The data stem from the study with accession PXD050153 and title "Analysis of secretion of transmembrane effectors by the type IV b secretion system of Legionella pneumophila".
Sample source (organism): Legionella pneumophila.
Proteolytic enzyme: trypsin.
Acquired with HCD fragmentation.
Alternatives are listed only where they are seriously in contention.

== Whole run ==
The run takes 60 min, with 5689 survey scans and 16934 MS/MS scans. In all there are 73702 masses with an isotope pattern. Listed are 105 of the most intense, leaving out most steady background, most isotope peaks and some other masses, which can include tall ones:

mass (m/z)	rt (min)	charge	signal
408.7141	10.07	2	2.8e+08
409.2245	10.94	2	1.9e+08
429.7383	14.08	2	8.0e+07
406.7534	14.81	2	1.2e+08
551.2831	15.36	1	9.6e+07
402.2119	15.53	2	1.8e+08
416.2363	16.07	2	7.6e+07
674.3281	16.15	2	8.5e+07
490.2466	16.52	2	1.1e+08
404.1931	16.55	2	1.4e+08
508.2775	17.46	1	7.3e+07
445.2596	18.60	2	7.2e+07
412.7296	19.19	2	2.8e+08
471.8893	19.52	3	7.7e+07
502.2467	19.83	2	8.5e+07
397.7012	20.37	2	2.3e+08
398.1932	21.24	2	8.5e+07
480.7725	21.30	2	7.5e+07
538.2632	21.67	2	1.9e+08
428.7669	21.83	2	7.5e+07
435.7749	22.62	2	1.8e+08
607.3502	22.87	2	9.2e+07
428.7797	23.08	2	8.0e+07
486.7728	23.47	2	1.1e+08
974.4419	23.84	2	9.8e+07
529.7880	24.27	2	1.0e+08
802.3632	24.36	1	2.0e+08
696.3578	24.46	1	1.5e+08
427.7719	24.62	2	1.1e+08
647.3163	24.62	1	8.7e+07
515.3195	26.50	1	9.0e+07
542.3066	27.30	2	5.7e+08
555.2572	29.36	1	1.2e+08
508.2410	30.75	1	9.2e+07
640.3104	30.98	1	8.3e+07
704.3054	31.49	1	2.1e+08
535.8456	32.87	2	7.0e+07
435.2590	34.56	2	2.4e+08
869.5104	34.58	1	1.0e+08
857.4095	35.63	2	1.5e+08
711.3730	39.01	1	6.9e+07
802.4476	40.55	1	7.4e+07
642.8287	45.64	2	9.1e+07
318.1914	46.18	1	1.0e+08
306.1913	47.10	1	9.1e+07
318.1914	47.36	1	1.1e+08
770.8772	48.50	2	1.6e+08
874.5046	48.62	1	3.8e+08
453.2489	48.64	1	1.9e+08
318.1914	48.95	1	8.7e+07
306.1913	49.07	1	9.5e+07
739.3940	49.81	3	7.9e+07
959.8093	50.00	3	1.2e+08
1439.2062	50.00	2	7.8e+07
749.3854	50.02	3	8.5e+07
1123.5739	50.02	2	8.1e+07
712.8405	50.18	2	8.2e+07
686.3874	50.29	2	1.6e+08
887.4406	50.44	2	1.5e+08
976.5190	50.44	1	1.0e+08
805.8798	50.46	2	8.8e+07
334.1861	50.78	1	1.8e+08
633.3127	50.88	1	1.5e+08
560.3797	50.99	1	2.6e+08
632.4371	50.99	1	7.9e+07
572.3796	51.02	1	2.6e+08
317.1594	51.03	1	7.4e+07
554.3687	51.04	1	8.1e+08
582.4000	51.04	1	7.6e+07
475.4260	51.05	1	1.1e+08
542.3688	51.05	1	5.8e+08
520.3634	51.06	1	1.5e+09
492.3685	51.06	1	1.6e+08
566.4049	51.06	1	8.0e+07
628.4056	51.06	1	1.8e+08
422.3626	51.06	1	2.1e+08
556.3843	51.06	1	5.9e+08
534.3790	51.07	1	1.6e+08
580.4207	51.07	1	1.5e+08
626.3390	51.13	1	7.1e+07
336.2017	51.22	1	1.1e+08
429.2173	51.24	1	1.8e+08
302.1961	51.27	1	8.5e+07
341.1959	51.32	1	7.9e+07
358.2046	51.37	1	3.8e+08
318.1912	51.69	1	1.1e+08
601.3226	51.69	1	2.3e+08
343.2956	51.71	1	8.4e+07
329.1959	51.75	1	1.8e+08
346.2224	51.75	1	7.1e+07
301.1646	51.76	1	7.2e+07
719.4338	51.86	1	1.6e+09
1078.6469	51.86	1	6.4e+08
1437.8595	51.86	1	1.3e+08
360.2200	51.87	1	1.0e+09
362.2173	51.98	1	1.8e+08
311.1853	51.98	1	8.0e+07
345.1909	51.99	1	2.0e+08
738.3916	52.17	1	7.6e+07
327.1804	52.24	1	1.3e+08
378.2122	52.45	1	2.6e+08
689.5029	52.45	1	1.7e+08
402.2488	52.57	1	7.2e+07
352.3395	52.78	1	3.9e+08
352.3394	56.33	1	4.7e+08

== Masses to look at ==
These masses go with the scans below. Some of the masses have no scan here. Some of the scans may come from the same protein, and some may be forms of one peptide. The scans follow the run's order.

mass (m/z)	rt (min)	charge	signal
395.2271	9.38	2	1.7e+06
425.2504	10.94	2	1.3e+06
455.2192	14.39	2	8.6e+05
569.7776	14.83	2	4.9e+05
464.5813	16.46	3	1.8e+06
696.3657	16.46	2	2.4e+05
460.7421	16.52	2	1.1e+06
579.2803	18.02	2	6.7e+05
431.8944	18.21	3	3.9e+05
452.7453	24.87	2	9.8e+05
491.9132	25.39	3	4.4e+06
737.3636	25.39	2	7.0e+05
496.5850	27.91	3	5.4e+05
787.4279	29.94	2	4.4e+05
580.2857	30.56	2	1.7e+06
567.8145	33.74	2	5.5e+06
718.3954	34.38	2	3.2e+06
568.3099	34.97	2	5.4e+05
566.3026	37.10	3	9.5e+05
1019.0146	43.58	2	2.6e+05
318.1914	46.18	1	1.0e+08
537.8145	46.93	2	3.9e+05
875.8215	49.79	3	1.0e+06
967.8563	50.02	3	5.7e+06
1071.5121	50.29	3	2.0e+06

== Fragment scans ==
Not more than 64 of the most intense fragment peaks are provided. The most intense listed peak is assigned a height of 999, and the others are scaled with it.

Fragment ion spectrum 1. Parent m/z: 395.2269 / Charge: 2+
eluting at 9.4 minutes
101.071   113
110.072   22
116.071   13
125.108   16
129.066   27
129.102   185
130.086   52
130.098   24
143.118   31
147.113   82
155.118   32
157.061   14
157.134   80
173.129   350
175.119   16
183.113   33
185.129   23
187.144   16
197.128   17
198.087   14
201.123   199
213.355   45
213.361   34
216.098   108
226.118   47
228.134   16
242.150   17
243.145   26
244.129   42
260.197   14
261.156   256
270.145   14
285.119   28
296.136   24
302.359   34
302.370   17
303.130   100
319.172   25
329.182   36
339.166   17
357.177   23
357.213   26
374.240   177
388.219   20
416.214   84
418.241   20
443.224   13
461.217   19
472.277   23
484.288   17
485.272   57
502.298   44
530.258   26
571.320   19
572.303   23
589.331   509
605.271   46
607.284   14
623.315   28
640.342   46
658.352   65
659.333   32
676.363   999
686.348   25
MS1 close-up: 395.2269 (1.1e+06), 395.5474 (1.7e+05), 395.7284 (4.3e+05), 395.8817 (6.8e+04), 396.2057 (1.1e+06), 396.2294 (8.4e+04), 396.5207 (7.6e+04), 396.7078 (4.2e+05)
Ions assigned: y1 (147.11), y2 (261.16), y3 (374.24), y4 (502.30), y5 (589.33), y6 (676.36), b2 (201.12), b4 (416.21), y1-18 (129.10), y1-17 (130.09), y2-18 (243.15), y2-17 (244.13), y3-17 (357.21), y4-18 (484.29), y4-17 (485.27), y5-18 (571.32), y5-17 (572.30), y6-18 (658.35), y6-17 (659.33), b2-18 (183.11), b3-18 (270.15), a2 (173.13), a4 (388.22), internal SQ-18 (198.09), internal SQ (216.10), internal LN (228.13), internal QL (242.15), internal SSQ-18 (285.12), internal SSQ (303.13), internal SQL (329.18), internal SQLN (443.22), Imm-Q (101.07)
ID: ISSQLNK (confident, 99%)
Protein: 2-oxoglutarate dehydrogenase E1 component (JBJ86_08275, A0AAN5PGQ1)

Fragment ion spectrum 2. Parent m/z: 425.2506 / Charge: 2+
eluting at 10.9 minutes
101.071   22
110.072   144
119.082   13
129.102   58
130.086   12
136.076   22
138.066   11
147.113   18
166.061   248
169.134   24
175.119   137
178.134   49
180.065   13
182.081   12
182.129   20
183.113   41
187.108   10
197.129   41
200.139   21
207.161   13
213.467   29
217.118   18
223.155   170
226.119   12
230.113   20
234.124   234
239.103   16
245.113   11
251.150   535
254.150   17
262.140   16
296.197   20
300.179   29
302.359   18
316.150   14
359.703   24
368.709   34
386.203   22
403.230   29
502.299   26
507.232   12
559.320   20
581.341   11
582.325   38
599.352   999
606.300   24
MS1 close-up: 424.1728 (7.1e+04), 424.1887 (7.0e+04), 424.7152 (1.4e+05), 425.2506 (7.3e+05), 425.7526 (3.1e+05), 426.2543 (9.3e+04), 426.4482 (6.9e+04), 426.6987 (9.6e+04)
Ions assigned: y1 (175.12), y3 (403.23), y4 (502.30), y5 (599.35), y5^2 (300.18), y6^2 (368.71), b2 (251.15), y3-17 (386.20), y5-18 (581.34), y5-17 (582.33), y6-18^2 (359.70), a2 (223.16), internal PV-28 (169.13), internal PV (197.13), internal PVV (296.20), Imm-H (110.07)
ID: LHPVVER (confident, 99%)
Protein: 2-oxoglutarate dehydrogenase E1 component (JBJ86_08275, A0AAN5PGQ1)

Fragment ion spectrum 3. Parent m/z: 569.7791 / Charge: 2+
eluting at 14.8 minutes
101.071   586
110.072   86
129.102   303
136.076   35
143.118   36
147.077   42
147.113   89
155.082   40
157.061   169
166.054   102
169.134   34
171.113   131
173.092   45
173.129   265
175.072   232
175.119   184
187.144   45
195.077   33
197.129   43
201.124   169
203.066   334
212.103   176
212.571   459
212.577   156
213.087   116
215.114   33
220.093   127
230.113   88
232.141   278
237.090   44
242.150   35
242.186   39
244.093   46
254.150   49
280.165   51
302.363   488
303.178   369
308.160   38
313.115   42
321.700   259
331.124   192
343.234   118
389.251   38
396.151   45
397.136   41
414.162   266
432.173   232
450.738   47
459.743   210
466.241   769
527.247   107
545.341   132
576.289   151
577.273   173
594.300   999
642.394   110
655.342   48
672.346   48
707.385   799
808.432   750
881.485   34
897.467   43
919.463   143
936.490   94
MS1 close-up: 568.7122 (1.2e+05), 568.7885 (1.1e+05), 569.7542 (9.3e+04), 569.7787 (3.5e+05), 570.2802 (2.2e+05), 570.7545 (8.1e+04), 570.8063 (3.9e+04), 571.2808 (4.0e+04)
Ions assigned: y1 (175.12), y2 (232.14), y3 (303.18), y4 (466.24), y5 (594.30), y6 (707.39), y7 (808.43), y8 (936.49), b2 (203.07), b3 (331.12), b4 (432.17), y2-17 (215.11), y5-17 (577.27), y8-17 (919.46), y8-18^2 (459.74), b3-18 (313.12), b4-18 (414.16), b5-18 (527.25), a2 (175.07), internal QT-18 (212.10), internal QT (230.11), internal LQ (242.15), internal DQ (244.09), Imm-Q (101.07), Imm-Y (136.08)
ID: SDQTLQYAGR (confident, 99%)
Protein: 2-oxoglutarate dehydrogenase E1 component (JBJ86_08275, A0AAN5PGQ1)

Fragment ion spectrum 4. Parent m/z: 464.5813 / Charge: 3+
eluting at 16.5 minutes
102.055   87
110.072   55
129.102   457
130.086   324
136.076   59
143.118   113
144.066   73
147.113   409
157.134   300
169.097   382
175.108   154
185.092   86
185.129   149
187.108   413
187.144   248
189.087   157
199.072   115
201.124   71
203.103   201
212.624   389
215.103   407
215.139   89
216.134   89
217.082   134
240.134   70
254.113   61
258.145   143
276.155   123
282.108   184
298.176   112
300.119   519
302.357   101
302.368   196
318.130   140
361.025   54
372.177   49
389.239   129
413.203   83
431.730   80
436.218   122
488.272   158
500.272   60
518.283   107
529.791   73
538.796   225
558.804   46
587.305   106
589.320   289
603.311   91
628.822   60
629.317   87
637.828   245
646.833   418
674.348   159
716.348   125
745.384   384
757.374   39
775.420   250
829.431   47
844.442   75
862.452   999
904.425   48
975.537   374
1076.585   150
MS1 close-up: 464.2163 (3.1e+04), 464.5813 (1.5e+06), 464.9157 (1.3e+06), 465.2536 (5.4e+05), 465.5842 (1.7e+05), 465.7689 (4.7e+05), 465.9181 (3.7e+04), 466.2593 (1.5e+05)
Ions assigned: y1 (147.11), y2 (276.16), y3 (389.24), y4 (518.28), y6 (775.42), y7 (862.45), y7^2 (431.73), y8 (975.54), y8^2 (488.27), y9 (1076.59), y9^2 (538.80), y10^2 (589.32), y11^2 (646.83), b2 (215.10), y1-18 (129.10), y1-17 (130.09), y2-18 (258.15), y4-18 (500.27), y5-18 (629.32), y7-18 (844.44), y9-18^2 (529.79), y11-18^2 (637.83), a2 (187.11), internal TT-28 (175.11), internal TT-18 (185.09), internal TI-28 (187.14), internal DT-28 (189.09), internal DT-18 (199.07), internal IS (201.12), internal TT (203.10), internal TI (215.14), internal SK (216.13), internal DT (217.08), internal DTT-18 (300.12), internal DTT (318.13), internal EEL (372.18), Imm-E (102.06)
ID: VDTTISKEELEK (confident, 99%)
Protein: 2-oxoglutarate dehydrogenase E1 component (JBJ86_08275, A0AAN5PGQ1)

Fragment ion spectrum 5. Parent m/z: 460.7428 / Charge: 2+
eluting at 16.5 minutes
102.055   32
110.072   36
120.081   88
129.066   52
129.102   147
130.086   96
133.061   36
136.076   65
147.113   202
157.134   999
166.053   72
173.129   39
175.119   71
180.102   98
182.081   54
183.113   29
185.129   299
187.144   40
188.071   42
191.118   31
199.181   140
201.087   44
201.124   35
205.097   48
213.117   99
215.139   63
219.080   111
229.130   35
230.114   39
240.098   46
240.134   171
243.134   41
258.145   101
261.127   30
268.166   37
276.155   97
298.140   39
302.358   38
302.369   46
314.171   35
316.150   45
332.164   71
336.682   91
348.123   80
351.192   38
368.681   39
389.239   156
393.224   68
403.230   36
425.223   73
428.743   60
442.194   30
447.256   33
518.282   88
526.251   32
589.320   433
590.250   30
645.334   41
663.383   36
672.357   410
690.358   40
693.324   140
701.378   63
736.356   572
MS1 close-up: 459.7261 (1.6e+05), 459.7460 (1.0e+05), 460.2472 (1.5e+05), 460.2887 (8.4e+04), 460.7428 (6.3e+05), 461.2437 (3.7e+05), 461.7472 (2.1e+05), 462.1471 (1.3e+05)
Ions assigned: y1 (147.11), y2 (276.16), y3 (389.24), y4 (518.28), y5 (589.32), y6 (736.36), y6^2 (368.68), y7^2 (425.22), b2 (185.13), b3 (332.16), b6 (645.33), y1-18 (129.10), y1-17 (130.09), y2-18 (258.15), y6-64 (672.36), y6-64^2 (336.68), y7-64^2 (393.22), b3-64 (268.17), a2 (157.13), precursor-64^2 (428.74), internal AE (201.09), internal EL-28 (215.14), internal M[Oxidation]A (219.08), internal EL (243.13), internal LM[Oxidation] (261.13), internal AEL (314.17), internal M[Oxidation]AE (348.12), Imm-E (102.06)
ID: ALM[Oxidation]AELEK (confident, 99%)
Protein: 2-oxoglutarate dehydrogenase E1 component (JBJ86_08275, A0AAN5PGQ1)

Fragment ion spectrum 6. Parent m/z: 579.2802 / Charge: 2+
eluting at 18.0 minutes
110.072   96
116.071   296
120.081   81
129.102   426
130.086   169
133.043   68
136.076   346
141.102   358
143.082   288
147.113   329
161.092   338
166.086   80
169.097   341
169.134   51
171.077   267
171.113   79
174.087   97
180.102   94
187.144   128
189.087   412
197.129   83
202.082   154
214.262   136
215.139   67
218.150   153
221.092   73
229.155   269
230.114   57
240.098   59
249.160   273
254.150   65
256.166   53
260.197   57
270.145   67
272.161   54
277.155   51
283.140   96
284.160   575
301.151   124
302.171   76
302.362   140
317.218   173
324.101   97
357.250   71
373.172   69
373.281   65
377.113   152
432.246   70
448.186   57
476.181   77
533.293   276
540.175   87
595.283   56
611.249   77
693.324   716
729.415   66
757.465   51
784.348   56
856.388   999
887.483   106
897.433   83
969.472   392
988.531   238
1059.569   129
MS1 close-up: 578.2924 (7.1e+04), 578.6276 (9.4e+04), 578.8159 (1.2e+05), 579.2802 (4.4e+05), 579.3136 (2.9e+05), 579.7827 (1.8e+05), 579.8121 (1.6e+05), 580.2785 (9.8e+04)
Ions assigned: y1 (147.11), y2 (218.15), y3 (317.22), y4 (432.25), y5 (533.29), y6 (693.32), y7 (856.39), y8 (969.47), b2 (189.09), b3 (302.17), y1-18 (129.10), y1-17 (130.09), b2-18 (171.08), b3-18 (284.16), a2 (161.09), internal VA (171.11), internal TL-28 (187.14), internal TL-18 (197.13), internal TL (215.14), internal LY-28 (249.16), internal LY (277.16), internal YC[Carbamidomethyl] (324.10), internal C[Carbamidomethyl]TD (377.11), internal C[Carbamidomethyl]TDV (476.18), internal YC[Carbamidomethyl]TD (540.18), Imm-C(cam) (133.04), Imm-Y (136.08)
ID: STLYC[Carbamidomethyl]TDVAK (confident, 99%)
Protein: 2-oxoglutarate dehydrogenase E1 component (JBJ86_08275, A0AAN5PGQ1)

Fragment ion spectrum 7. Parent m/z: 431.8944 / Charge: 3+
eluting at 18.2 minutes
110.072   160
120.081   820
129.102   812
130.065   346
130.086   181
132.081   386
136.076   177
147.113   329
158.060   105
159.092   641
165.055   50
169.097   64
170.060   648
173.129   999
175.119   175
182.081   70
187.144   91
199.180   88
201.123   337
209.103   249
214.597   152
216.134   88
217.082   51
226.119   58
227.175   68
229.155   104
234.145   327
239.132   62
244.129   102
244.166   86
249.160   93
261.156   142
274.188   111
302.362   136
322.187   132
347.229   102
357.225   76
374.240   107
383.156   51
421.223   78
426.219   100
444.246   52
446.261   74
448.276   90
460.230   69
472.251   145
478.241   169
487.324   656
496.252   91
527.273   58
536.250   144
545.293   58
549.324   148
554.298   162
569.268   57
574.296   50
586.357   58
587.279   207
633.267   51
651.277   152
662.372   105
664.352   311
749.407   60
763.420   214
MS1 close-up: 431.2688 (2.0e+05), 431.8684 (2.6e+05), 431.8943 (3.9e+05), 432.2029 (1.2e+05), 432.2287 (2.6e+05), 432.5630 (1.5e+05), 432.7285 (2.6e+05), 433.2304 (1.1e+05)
Ions assigned: y1 (147.11), y2 (234.15), y3 (347.23), y4 (448.28), y5 (549.32), y6 (664.35), y7 (763.42), y8^2 (446.26), y10^2 (554.30), y1-18 (129.10), y1-17 (130.09), y2-18 (216.13), y10-18^2 (545.29), precursor-17^3 (426.22), internal TDKV (444.25), Imm-W (159.09)
ID: WTDKVDTTISK (confident, 99%)
Protein: 2-oxoglutarate dehydrogenase E1 component (JBJ86_08275, A0AAN5PGQ1)

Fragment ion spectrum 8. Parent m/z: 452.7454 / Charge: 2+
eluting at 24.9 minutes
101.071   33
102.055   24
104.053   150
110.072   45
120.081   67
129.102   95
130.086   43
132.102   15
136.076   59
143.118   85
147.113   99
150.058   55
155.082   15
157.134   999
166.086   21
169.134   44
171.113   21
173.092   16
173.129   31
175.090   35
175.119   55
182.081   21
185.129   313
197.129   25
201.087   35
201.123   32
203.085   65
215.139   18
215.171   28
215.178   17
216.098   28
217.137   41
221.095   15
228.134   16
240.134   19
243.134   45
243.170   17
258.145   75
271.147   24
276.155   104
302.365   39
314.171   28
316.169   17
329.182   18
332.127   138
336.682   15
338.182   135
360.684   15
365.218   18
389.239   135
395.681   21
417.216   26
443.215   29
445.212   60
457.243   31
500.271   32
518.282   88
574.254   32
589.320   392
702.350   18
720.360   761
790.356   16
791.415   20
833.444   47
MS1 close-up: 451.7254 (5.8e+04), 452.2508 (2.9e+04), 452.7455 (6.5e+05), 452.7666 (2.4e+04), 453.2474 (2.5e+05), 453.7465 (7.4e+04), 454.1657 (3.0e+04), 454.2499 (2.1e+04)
Compared with scan 5, this peptide measures about 15.99 Da lighter. Shared peaks include scan 5's b2, y1, y2, y3, y4 and y5. Moved by the same mass, divided by the ion's charge: scan 5's b3 to 316.17, y6 to 720.36, y6^2 to 360.68.
Ions assigned: y1 (147.11), y2 (276.16), y3 (389.24), y4 (518.28), y5 (589.32), y6 (720.36), y6^2 (360.68), y7 (833.44), b2 (185.13), b3 (316.17), y1-18 (129.10), y1-17 (130.09), y2-18 (258.15), y4-18 (500.27), y6-18 (702.35), a2 (157.13), internal AE-28 (173.09), internal MA-28 (175.09), internal AE (201.09), internal MA (203.09), internal EL-28 (215.14), internal EL (243.13), internal AEL (314.17), internal MAE (332.13), internal AELE (443.22), internal LMAE (445.21), Imm-E (102.06), Imm-M (104.05)
ID: ALMAELEK (confident, 99%)
Protein: 2-oxoglutarate dehydrogenase E1 component (JBJ86_08275, A0AAN5PGQ1)

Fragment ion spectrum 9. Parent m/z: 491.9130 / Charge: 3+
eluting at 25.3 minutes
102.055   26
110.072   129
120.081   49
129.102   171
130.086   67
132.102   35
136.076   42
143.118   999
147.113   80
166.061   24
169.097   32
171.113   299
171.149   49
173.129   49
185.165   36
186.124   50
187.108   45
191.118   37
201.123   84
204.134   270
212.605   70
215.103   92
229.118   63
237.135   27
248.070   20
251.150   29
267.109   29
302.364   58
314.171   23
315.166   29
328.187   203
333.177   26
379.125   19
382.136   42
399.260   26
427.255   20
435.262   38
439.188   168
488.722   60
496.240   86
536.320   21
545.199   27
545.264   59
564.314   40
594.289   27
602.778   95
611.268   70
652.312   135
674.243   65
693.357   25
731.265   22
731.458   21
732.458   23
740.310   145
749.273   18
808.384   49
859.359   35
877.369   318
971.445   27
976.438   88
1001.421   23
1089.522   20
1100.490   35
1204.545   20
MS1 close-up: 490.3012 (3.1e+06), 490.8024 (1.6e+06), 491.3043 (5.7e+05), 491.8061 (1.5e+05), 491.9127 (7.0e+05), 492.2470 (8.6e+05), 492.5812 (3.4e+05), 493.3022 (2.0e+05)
Ions assigned: y1 (147.11), y2 (204.13), y3 (333.18), y4 (496.24), y5 (611.27), y6 (740.31), y7 (877.37), y7^2 (439.19), y8 (976.44), y8^2 (488.72), y9 (1089.52), y9^2 (545.26), y10 (1204.55), y10^2 (602.78), y11^2 (652.31), b2 (171.11), y1-18 (129.10), y1-17 (130.09), y2-18 (186.12), y2-17 (187.11), y3-18 (315.17), y7-18 (859.36), a2 (143.12), internal DL-28 (201.12), internal VD (215.10), internal DL (229.12), internal VH (237.14), internal HE (267.11), internal VVD (314.17), internal VDL (328.19), internal HED (382.14), internal VVDL (427.26), internal HEDY (545.20), Imm-E (102.06), Imm-H (110.07), Imm-Y (136.08)
ID: AVVDLVHEDYEGK (confident, 99%)
Protein: 2-oxoglutarate dehydrogenase E1 component (JBJ86_08275, A0AAN5PGQ1)

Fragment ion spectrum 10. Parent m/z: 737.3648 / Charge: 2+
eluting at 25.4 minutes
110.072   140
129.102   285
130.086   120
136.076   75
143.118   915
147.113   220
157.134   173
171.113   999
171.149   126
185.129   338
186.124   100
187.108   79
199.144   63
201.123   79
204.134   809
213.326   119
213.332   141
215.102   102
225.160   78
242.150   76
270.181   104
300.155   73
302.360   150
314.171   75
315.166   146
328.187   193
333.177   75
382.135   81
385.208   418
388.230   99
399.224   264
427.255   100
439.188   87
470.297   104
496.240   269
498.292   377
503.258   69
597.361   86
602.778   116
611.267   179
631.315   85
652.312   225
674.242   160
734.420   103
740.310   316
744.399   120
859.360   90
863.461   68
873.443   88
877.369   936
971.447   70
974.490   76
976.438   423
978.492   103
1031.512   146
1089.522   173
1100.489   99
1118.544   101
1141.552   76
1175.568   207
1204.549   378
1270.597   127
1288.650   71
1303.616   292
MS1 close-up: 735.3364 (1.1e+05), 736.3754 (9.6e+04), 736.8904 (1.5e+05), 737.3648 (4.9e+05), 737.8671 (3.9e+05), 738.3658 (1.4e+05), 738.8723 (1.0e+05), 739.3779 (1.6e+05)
The same neutral mass as scan 9, at another charge and at about the same time. Shared peaks include that scan's y6, y7, y7^2, y8, y9, y10, y10^2 and y11^2.
Ions assigned: y1 (147.11), y2 (204.13), y3 (333.18), y4 (496.24), y5 (611.27), y6 (740.31), y7 (877.37), y7^2 (439.19), y8 (976.44), y9 (1089.52), y10 (1204.55), y10^2 (602.78), y11 (1303.62), y11^2 (652.31), b2 (171.11), b3 (270.18), b4 (385.21), b5 (498.29), b6 (597.36), b7 (734.42), b8 (863.46), b9 (978.49), b10 (1141.55), b11 (1270.60), y1-18 (129.10), y1-17 (130.09), y2-18 (186.12), y2-17 (187.11), y3-18 (315.17), y7-18 (859.36), a2 (143.12), a5 (470.30), internal VV-28 (171.15), internal VV (199.14), internal VD (215.10), internal VVD (314.17), internal VDL (328.19), internal HED (382.14), internal VVDL (427.26), Imm-H (110.07), Imm-Y (136.08)
ID: AVVDLVHEDYEGK (confident, 99%)
Protein: 2-oxoglutarate dehydrogenase E1 component (JBJ86_08275, A0AAN5PGQ1)

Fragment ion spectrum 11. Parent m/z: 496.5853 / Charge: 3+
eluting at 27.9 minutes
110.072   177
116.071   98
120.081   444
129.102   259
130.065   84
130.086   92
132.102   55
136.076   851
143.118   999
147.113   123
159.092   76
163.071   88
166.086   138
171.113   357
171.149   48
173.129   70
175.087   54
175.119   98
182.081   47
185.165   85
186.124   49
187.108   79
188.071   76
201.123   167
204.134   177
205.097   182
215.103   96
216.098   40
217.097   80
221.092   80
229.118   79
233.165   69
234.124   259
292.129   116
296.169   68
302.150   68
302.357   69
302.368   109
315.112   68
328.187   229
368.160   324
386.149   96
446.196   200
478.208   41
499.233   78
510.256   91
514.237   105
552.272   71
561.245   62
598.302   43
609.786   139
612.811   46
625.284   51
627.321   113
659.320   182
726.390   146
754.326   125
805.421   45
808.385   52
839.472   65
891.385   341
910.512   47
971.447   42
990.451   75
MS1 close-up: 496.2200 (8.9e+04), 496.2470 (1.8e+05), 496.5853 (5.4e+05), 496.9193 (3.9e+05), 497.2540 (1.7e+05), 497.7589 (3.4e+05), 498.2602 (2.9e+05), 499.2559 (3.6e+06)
Against scan 9, the neutral mass is about 14.02 Da heavier. The peaks in common include that scan's b2, y1 and y2. Shifted by that mass, divided by the ion's charge: scan 9's y4 to 510.26, y5 to 625.28, y6 to 754.33, y7 to 891.39, y7^2 to 446.20.
Ions assigned: y1 (147.11), y2 (204.13), y4 (510.26), y5 (625.28), y6 (754.33), y7 (891.39), y7^2 (446.20), y8 (990.45), y9^2 (552.27), y10^2 (609.79), y11^2 (659.32), b2 (171.11), y1-18 (129.10), y1-17 (130.09), y2-18 (186.12), y2-17 (187.11), a2 (143.12), internal DL-28 (201.12), internal VD (215.10), internal DL (229.12), internal VDL (328.19), Imm-H (110.07), Imm-Y (136.08)
ID: AVVDLVHEDYE[Methyl]GK (probable, 85%)
Protein: 2-oxoglutarate dehydrogenase E1 component (JBJ86_08275, A0AAN5PGQ1)

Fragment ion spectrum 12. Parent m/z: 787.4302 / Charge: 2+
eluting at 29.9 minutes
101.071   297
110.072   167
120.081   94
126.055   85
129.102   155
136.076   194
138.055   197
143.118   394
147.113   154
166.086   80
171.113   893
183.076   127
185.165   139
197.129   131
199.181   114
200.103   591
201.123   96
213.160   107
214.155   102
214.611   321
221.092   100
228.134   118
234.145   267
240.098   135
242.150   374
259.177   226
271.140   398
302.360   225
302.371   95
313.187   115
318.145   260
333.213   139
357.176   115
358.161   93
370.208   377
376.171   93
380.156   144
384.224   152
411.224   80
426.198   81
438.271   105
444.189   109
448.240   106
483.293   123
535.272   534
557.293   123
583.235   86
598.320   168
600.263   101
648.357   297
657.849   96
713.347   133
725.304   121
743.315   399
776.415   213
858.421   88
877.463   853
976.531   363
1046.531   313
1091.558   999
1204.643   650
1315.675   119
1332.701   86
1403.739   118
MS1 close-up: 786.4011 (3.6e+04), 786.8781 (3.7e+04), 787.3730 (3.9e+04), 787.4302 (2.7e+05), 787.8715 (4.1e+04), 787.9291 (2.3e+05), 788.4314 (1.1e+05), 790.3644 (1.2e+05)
Ions assigned: y1 (147.11), y2 (234.15), y3 (333.21), y4 (448.24), y5 (535.27), y6 (648.36), y7 (776.42), y8 (877.46), y9 (976.53), y10 (1091.56), y11 (1204.64), y12 (1332.70), y13 (1403.74), b2 (171.11), b3 (242.15), b4 (370.21), b5 (483.29), b6 (598.32), y1-18 (129.10), y12-17 (1315.68), y12-18^2 (657.85), a2 (143.12), a3 (214.16), internal AQ (200.10), internal VT (201.12), internal AAQ (271.14), internal AQL (313.19), internal QLD (357.18), internal AAQL (384.22), Imm-Q (101.07)
ID: VAAQLDVTQISDVSK (confident, 99%)
Protein: Electron transfer flavoprotein subunit alpha (JBJ86_05300, A0AAN5T0P6)

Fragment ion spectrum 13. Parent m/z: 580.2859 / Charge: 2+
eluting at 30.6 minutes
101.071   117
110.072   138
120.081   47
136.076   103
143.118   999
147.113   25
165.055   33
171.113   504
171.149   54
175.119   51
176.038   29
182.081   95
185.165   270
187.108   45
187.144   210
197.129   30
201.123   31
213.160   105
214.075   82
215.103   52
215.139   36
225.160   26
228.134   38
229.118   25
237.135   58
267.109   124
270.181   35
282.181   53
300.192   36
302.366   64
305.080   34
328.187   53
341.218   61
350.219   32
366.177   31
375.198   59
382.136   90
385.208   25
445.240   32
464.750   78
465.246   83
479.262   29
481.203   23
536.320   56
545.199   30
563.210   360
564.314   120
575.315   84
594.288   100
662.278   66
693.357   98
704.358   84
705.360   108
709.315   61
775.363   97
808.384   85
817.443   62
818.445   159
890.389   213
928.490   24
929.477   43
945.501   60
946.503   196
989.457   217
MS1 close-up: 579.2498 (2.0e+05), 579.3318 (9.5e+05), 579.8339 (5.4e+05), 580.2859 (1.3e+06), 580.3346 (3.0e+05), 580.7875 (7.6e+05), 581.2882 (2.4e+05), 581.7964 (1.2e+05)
Against scan 10, this peptide measures about 314.16 Da lighter. Shared peaks include scan 10's b2, b3 and b4. Moved by the same mass: scan 10's y4 to 182.08 (y1 here), y7 to 563.21 (y4 here), y8 to 662.28 (y5 here), y9 to 775.36 (y6 here), y10 to 890.39 (y7 here).
Ions assigned: y1 (182.08), y4 (563.21), y5 (662.28), y6 (775.36), y7 (890.39), y8 (989.46), b2 (171.11), b3 (270.18), b4 (385.21), y4-18 (545.20), a2 (143.12), internal LV-28 (185.17), internal VD-28 (187.11), internal DL-28 (201.12), internal LV (213.16), internal VD (215.10), internal DL (229.12), internal VH (237.14), internal HE (267.11), internal VDL (328.19), internal LVH (350.22), internal VHE (366.18), internal HED (382.14), internal DLVH (465.25), internal LVHE (479.26), internal VHED (481.20), Imm-H (110.07), Imm-Y (136.08)
ID: AVVDLVHEDY (confident, 99%)
Protein: 2-oxoglutarate dehydrogenase E1 component (JBJ86_08275, A0AAN5PGQ1)

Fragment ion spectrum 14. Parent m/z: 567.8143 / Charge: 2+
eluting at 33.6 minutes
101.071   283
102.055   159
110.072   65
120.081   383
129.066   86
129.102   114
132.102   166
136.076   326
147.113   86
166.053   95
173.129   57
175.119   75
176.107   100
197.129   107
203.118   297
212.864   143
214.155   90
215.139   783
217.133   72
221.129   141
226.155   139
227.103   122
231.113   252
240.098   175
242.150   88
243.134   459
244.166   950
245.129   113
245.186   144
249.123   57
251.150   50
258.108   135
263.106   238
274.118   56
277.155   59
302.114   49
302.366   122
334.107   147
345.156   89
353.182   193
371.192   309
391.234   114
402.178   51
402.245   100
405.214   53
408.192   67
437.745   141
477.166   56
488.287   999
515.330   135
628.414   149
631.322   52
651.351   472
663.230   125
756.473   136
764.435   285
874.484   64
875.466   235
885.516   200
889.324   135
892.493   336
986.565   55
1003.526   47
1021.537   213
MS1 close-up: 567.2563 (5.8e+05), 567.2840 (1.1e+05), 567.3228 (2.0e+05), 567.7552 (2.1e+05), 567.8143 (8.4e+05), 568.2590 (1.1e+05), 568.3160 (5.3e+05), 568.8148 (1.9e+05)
Ions assigned: y1 (147.11), y2 (244.17), y3 (391.23), y4 (488.29), y5 (651.35), y6 (764.44), y7 (892.49), y8 (1021.54), b2 (243.13), b3 (371.19), y1-18 (129.10), y2-18 (226.16), y7-17 (875.47), y8-18 (1003.53), b3-18 (353.18), a2 (215.14), internal QL-28 (214.16), internal PF-28 (217.13), internal EQ-18 (240.10), internal QL (242.15), internal PF (245.13), internal EQ (258.11), internal LY (277.16), internal QLY (405.21), internal YPF (408.19), Imm-Q (101.07), Imm-E (102.06), Imm-F (120.08), Imm-Y (136.08)
ID: IEQLYPFPK (confident, 99%)
Protein: 2-oxoglutarate dehydrogenase E1 component (JBJ86_08275, A0AAN5PGQ1)

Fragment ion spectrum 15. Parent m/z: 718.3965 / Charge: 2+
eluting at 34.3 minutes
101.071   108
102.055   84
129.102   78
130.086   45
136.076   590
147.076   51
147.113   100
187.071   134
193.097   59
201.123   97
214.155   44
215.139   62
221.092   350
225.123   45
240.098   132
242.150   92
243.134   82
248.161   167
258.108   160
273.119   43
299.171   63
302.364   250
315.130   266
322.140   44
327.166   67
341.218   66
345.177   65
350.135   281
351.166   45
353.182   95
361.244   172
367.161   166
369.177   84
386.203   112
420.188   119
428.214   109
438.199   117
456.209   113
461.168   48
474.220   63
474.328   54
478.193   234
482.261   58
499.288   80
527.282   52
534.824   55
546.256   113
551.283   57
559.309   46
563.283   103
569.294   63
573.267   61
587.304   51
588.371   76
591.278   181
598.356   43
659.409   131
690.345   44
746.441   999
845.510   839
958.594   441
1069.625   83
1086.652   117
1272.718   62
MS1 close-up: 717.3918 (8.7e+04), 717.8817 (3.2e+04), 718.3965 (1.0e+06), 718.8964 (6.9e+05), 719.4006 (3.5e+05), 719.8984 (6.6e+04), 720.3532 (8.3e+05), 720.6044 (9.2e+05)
Ions assigned: y1 (147.11), y2 (248.16), y3 (361.24), y4 (474.33), y5 (588.37), y6 (659.41), y7 (746.44), y8 (845.51), y9 (958.59), y10 (1086.65), y12 (1272.72), b2 (221.09), b3 (350.14), b4 (478.19), b5 (591.28), b6 (690.35), y1-18 (129.10), y1-17 (130.09), y10-17 (1069.63), y10-18^2 (534.82), b4-17 (461.17), b5-18 (573.27), a2 (193.10), a3 (322.14), a5 (563.28), internal GE (187.07), internal QL-28 (214.16), internal LT (215.14), internal EQ-18 (240.10), internal QL (242.15), internal EQ (258.11), internal SAN (273.12), internal ANL (299.17), internal GEQ (315.13), internal QLV (341.22), internal SANL (386.20), internal GEQL (428.21), Imm-Q (101.07), Imm-E (102.06), Imm-Y (136.08)
ID: YGEQLVSANLLTK (confident, 99%)
Protein: 2-oxoglutarate dehydrogenase E1 component (JBJ86_08275, A0AAN5PGQ1)

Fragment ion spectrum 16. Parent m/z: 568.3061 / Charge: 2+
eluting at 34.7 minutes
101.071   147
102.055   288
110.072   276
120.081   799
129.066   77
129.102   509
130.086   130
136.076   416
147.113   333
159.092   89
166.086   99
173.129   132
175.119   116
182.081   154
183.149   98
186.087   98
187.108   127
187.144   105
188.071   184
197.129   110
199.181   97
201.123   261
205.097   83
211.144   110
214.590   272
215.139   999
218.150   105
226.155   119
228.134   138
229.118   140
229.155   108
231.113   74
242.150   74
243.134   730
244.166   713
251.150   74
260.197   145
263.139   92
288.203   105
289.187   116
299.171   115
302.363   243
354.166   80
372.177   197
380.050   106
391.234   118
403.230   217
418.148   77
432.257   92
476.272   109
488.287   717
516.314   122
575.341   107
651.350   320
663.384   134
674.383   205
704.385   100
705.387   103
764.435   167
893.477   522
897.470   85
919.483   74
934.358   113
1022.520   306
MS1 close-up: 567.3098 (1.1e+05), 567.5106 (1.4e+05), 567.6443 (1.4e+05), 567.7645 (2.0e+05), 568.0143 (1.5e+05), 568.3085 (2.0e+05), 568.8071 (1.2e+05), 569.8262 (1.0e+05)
Compared with scan 14, the neutral mass is about 0.98 Da heavier. Recurring here: scan 14's b2, y1, y2, y3, y4, y5 and y6. Moved by the same mass: scan 14's b3 to 372.18, y7 to 893.48, y8 to 1022.52.
Ions assigned: y1 (147.11), y2 (244.17), y3 (391.23), y4 (488.29), y5 (651.35), y6 (764.44), y7 (893.48), y8 (1022.52), b2 (243.13), b3 (372.18), y1-18 (129.10), y1-17 (130.09), y2-18 (226.16), b3-18 (354.17), a2 (215.14), Imm-E (102.06), Imm-F (120.08), Imm-Y (136.08)
ID: IEQ[Deamidated]LYPFPK (confident, 99%)
Protein: 2-oxoglutarate dehydrogenase E1 component (JBJ86_08275, A0AAN5PGQ1)

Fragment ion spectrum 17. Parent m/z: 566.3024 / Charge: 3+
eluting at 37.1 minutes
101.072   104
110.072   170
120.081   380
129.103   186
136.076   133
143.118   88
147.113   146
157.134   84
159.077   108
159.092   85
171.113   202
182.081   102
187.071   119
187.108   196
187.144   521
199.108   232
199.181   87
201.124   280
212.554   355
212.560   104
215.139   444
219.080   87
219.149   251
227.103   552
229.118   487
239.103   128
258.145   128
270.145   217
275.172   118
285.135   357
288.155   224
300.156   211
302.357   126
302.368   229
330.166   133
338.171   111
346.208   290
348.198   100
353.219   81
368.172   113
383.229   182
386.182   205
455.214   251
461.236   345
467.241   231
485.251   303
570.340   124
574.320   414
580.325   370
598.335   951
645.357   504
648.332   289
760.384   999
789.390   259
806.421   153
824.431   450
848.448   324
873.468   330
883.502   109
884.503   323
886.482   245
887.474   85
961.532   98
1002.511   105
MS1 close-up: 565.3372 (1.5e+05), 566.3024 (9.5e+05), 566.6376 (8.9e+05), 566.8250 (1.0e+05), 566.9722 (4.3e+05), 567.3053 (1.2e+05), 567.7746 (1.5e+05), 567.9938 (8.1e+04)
Ions assigned: y1 (147.11), y2 (275.17), y3 (346.21), y4 (461.24), y5 (574.32), y6 (645.36), y7 (760.38), y8 (873.47), y9 (1002.51), b2 (285.14), b3 (386.18), b4 (485.25), b5 (598.34), b6^2 (348.20), b7 (824.43), y1-18 (129.10), y2-17 (258.15), b3-18 (368.17), b4-18 (467.24), b5-18 (580.33), b7-18 (806.42), a5 (570.34), internal DA-28 (159.08), internal DA (187.07), internal PE-28 (199.11), internal TV (201.12), internal PE (227.10), internal ID (229.12), internal IDA (300.16), internal PEID (455.21), Imm-Q (101.07), Imm-H (110.07), Imm-F (120.08)
ID: FHTVIPEIDALDAQK (confident, 99%)
Protein: 2-oxoglutarate dehydrogenase E1 component (JBJ86_08275, A0AAN5PGQ1)

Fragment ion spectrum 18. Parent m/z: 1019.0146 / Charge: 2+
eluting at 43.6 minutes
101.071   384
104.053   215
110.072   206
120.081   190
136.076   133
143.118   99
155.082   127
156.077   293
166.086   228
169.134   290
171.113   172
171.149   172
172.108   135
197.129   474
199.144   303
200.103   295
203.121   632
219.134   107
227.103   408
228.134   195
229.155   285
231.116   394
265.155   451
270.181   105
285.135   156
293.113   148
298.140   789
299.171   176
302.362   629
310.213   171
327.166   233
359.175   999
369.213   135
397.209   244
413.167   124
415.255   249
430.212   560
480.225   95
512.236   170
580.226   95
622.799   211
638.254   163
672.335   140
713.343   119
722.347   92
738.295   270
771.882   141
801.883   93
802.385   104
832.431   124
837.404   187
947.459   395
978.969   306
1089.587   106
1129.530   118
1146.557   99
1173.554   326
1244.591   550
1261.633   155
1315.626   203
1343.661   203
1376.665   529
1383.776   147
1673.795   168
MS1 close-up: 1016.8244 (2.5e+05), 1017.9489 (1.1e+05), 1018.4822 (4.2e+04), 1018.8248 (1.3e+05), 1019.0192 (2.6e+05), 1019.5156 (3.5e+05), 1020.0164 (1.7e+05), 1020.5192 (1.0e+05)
Ions assigned: y1 (166.09), y2 (265.16), b2 (231.12), b3 (359.18), b4 (430.21), b10 (1089.59), b12 (1261.63), b13 (1376.67), b15^2 (801.88), b16 (1673.80), b16^2 (837.40), a2 (203.12), internal AVV (270.18), internal PEA (298.14), internal VQA (299.17), internal PVI (310.21), internal PEAV (397.21), internal DPEA (413.17), Imm-Q (101.07), Imm-M (104.05), Imm-H (110.07), Imm-F (120.08), b15^2 isotope (802.39)
ID: MVQAPVIHVNGDDPEAVVF (confident, 99%)
Protein: 2-oxoglutarate dehydrogenase E1 component (JBJ86_08275, A0AAN5PGQ1)

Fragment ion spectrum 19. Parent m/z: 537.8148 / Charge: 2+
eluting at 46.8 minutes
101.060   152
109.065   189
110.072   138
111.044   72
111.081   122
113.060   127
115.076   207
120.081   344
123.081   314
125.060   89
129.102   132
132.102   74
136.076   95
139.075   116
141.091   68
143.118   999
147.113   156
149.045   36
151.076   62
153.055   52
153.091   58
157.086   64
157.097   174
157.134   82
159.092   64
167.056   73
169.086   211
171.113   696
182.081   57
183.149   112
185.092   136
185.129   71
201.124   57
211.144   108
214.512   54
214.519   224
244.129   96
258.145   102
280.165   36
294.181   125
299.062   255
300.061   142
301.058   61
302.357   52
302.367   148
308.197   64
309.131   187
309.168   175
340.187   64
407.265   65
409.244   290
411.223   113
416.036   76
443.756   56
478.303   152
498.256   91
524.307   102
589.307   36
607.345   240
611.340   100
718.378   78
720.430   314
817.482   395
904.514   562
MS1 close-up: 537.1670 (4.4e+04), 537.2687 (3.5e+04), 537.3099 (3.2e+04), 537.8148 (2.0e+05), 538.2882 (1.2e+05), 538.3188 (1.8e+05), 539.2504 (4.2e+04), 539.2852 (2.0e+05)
Ions assigned: y1 (147.11), y2 (294.18), y3 (407.27), y4 (478.30), y5 (607.35), y6 (720.43), y7 (817.48), y7^2 (409.24), y8 (904.51), b2 (171.11), b3 (258.15), y1-18 (129.10), y8-18^2 (443.76), a2 (143.12), internal SP-28 (157.10), internal AL-28 (157.13), internal PL-28 (183.15), internal SP (185.09), internal AL (185.13), internal PL (211.14), internal PLE (340.19), internal PLEA (411.22), internal PLEAL (524.31), Imm-F (120.08)
ID: AVSPLEALFK (confident, 99%)
Protein: 2-oxoglutarate dehydrogenase E1 component (JBJ86_08275, A0AAN5PGQ1)

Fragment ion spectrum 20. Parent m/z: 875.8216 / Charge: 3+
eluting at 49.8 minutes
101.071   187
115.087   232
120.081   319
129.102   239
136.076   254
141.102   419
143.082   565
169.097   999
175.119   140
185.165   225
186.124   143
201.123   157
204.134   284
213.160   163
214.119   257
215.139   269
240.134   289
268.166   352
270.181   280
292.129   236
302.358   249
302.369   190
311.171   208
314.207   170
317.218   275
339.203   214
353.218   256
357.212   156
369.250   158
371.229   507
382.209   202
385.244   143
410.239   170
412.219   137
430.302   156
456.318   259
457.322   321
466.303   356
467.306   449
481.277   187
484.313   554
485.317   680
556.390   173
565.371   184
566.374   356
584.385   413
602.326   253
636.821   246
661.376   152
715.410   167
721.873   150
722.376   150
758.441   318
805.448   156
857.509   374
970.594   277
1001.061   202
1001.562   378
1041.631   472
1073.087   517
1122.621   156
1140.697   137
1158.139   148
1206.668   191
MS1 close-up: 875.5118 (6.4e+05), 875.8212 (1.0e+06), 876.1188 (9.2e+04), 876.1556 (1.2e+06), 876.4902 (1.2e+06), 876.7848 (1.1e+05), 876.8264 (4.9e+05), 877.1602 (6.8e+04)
Ions assigned: y2 (204.13), y3 (317.22), y4 (430.30), y7 (758.44), y8 (857.51), y9 (970.59), y10 (1041.63), y11 (1140.70), y19^2 (1001.06), y21^2 (1073.09), y22^2 (1122.62), y23^2 (1158.14), y24^2 (1206.67), b2 (143.08), b3 (214.12), b4 (311.17), b5 (382.21), b6 (481.28), y1-18 (129.10), y5-17 (484.31), a2 (115.09), a3 (186.12), internal AAP (240.13), internal PAV (268.17), internal APAV (339.20), internal PAVGS (412.22), Imm-Q (101.07), y19^2 isotope (1001.56)
ID: AAAPAVGSPGLHAEQQVALVEQALLGK (confident, 99%)
Protein: 2-oxoglutarate dehydrogenase E1 component (JBJ86_08275, A0AAN5PGQ1)

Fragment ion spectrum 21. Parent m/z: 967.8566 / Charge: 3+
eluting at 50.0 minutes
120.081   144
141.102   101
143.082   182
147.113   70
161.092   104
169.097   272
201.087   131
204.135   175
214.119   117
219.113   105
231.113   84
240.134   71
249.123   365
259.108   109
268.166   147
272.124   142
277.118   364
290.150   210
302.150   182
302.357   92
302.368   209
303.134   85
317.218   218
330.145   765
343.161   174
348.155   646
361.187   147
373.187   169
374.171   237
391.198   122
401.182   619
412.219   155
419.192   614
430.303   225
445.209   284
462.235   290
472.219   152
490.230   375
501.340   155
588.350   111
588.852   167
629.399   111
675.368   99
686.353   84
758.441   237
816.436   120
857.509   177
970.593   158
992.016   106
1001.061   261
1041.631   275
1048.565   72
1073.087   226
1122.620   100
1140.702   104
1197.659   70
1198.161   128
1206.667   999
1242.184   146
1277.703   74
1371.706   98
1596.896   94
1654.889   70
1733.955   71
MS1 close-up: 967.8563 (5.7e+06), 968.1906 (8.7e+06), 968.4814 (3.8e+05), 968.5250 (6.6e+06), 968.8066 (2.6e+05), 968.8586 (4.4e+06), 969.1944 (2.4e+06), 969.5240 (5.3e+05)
Against scan 20, the neutral mass is about 276.11 Da heavier. Recurring here: scan 20's y8, y9, y10, y11, y19^2, y21^2, y22^2 and y24^2. Shifted by that mass: scan 20's b2 to 419.19 (b4 here), b3 to 490.23 (b5 here).
Ions assigned: y1 (147.11), y2 (204.14), y3 (317.22), y4 (430.30), y5 (501.34), y6 (629.40), y7 (758.44), y8 (857.51), y9 (970.59), y10 (1041.63), y11 (1140.70), y15 (1596.90), y16 (1733.96), y19^2 (1001.06), y21^2 (1073.09), y22^2 (1122.62), y24^2 (1206.67), y25^2 (1242.18), y26^2 (1277.70), b2 (277.12), b3 (348.16), b4 (419.19), b5 (490.23), y24-18^2 (1197.66), y24-17^2 (1198.16), b2-18 (259.11), b3-18 (330.15), b4-18 (401.18), b5-18 (472.22), a2 (249.12), a4 (391.20), a5 (462.24), internal AP-28 (141.10), internal AA (143.08), internal AP (169.10), internal AE (201.09), internal AAA (214.12), internal FA (219.11), internal AAP (240.13), internal PAV (268.17), internal FAA (290.15), internal FAAA (361.19), internal PAVGS (412.22), Imm-F (120.08)
ID: EFAAAPAVGSPGLHAEQQVALVEQALLGK (confident, 99%)
Protein: 2-oxoglutarate dehydrogenase E1 component (JBJ86_08275, A0AAN5PGQ1)

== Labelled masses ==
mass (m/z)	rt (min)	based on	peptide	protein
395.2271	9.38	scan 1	ISSQLNK	2-oxoglutarate dehydrogenase E1 component (A0AAN5PGQ1)
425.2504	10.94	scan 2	LHPVVER	2-oxoglutarate dehydrogenase E1 component (A0AAN5PGQ1)
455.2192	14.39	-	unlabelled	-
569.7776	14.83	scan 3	SDQTLQYAGR	2-oxoglutarate dehydrogenase E1 component (A0AAN5PGQ1)
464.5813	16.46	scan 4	VDTTISKEELEK	2-oxoglutarate dehydrogenase E1 component (A0AAN5PGQ1)
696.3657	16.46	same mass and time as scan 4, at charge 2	VDTTISKEELEK	2-oxoglutarate dehydrogenase E1 component (A0AAN5PGQ1)
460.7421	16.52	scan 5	ALM[Oxidation]AELEK	2-oxoglutarate dehydrogenase E1 component (A0AAN5PGQ1)
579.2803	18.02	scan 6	STLYC[Carbamidomethyl]TDVAK	2-oxoglutarate dehydrogenase E1 component (A0AAN5PGQ1)
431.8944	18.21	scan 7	WTDKVDTTISK	2-oxoglutarate dehydrogenase E1 component (A0AAN5PGQ1)
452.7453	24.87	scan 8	ALMAELEK	2-oxoglutarate dehydrogenase E1 component (A0AAN5PGQ1)
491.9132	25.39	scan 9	AVVDLVHEDYEGK	2-oxoglutarate dehydrogenase E1 component (A0AAN5PGQ1)
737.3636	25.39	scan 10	AVVDLVHEDYEGK	2-oxoglutarate dehydrogenase E1 component (A0AAN5PGQ1)
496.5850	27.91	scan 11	AVVDLVHEDYE[Methyl]GK	2-oxoglutarate dehydrogenase E1 component (A0AAN5PGQ1)
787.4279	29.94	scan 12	VAAQLDVTQISDVSK	Electron transfer flavoprotein subunit alpha (A0AAN5T0P6)
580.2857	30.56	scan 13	AVVDLVHEDY	2-oxoglutarate dehydrogenase E1 component (A0AAN5PGQ1)
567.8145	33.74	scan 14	IEQLYPFPK	2-oxoglutarate dehydrogenase E1 component (A0AAN5PGQ1)
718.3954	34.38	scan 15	YGEQLVSANLLTK	2-oxoglutarate dehydrogenase E1 component (A0AAN5PGQ1)
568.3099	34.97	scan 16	IEQ[Deamidated]LYPFPK	2-oxoglutarate dehydrogenase E1 component (A0AAN5PGQ1)
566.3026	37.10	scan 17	FHTVIPEIDALDAQK	2-oxoglutarate dehydrogenase E1 component (A0AAN5PGQ1)
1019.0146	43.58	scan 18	MVQAPVIHVNGDDPEAVVF	2-oxoglutarate dehydrogenase E1 component (A0AAN5PGQ1)
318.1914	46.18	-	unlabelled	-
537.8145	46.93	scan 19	AVSPLEALFK	2-oxoglutarate dehydrogenase E1 component (A0AAN5PGQ1)
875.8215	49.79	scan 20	AAAPAVGSPGLHAEQQVALVEQALLGK	2-oxoglutarate dehydrogenase E1 component (A0AAN5PGQ1)
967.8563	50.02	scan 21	EFAAAPAVGSPGLHAEQQVALVEQALLGK	2-oxoglutarate dehydrogenase E1 component (A0AAN5PGQ1)
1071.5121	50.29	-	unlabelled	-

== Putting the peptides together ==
- Scans 1, 2, 3, 4, 5, 6, 7, 8, 9, 10, 11, 13, 14, 15, 16, 17, 18, 19, 20 and 21: 16 peptides of 2-oxoglutarate dehydrogenase E1 component (JBJ86_08275, A0AAN5PGQ1). These scans cover residues 411-439, 494-506, 525-537, 550-572, 579-585, 797-806, 809-823, 855-863, 865-872 and 905-943 of its 944 residues.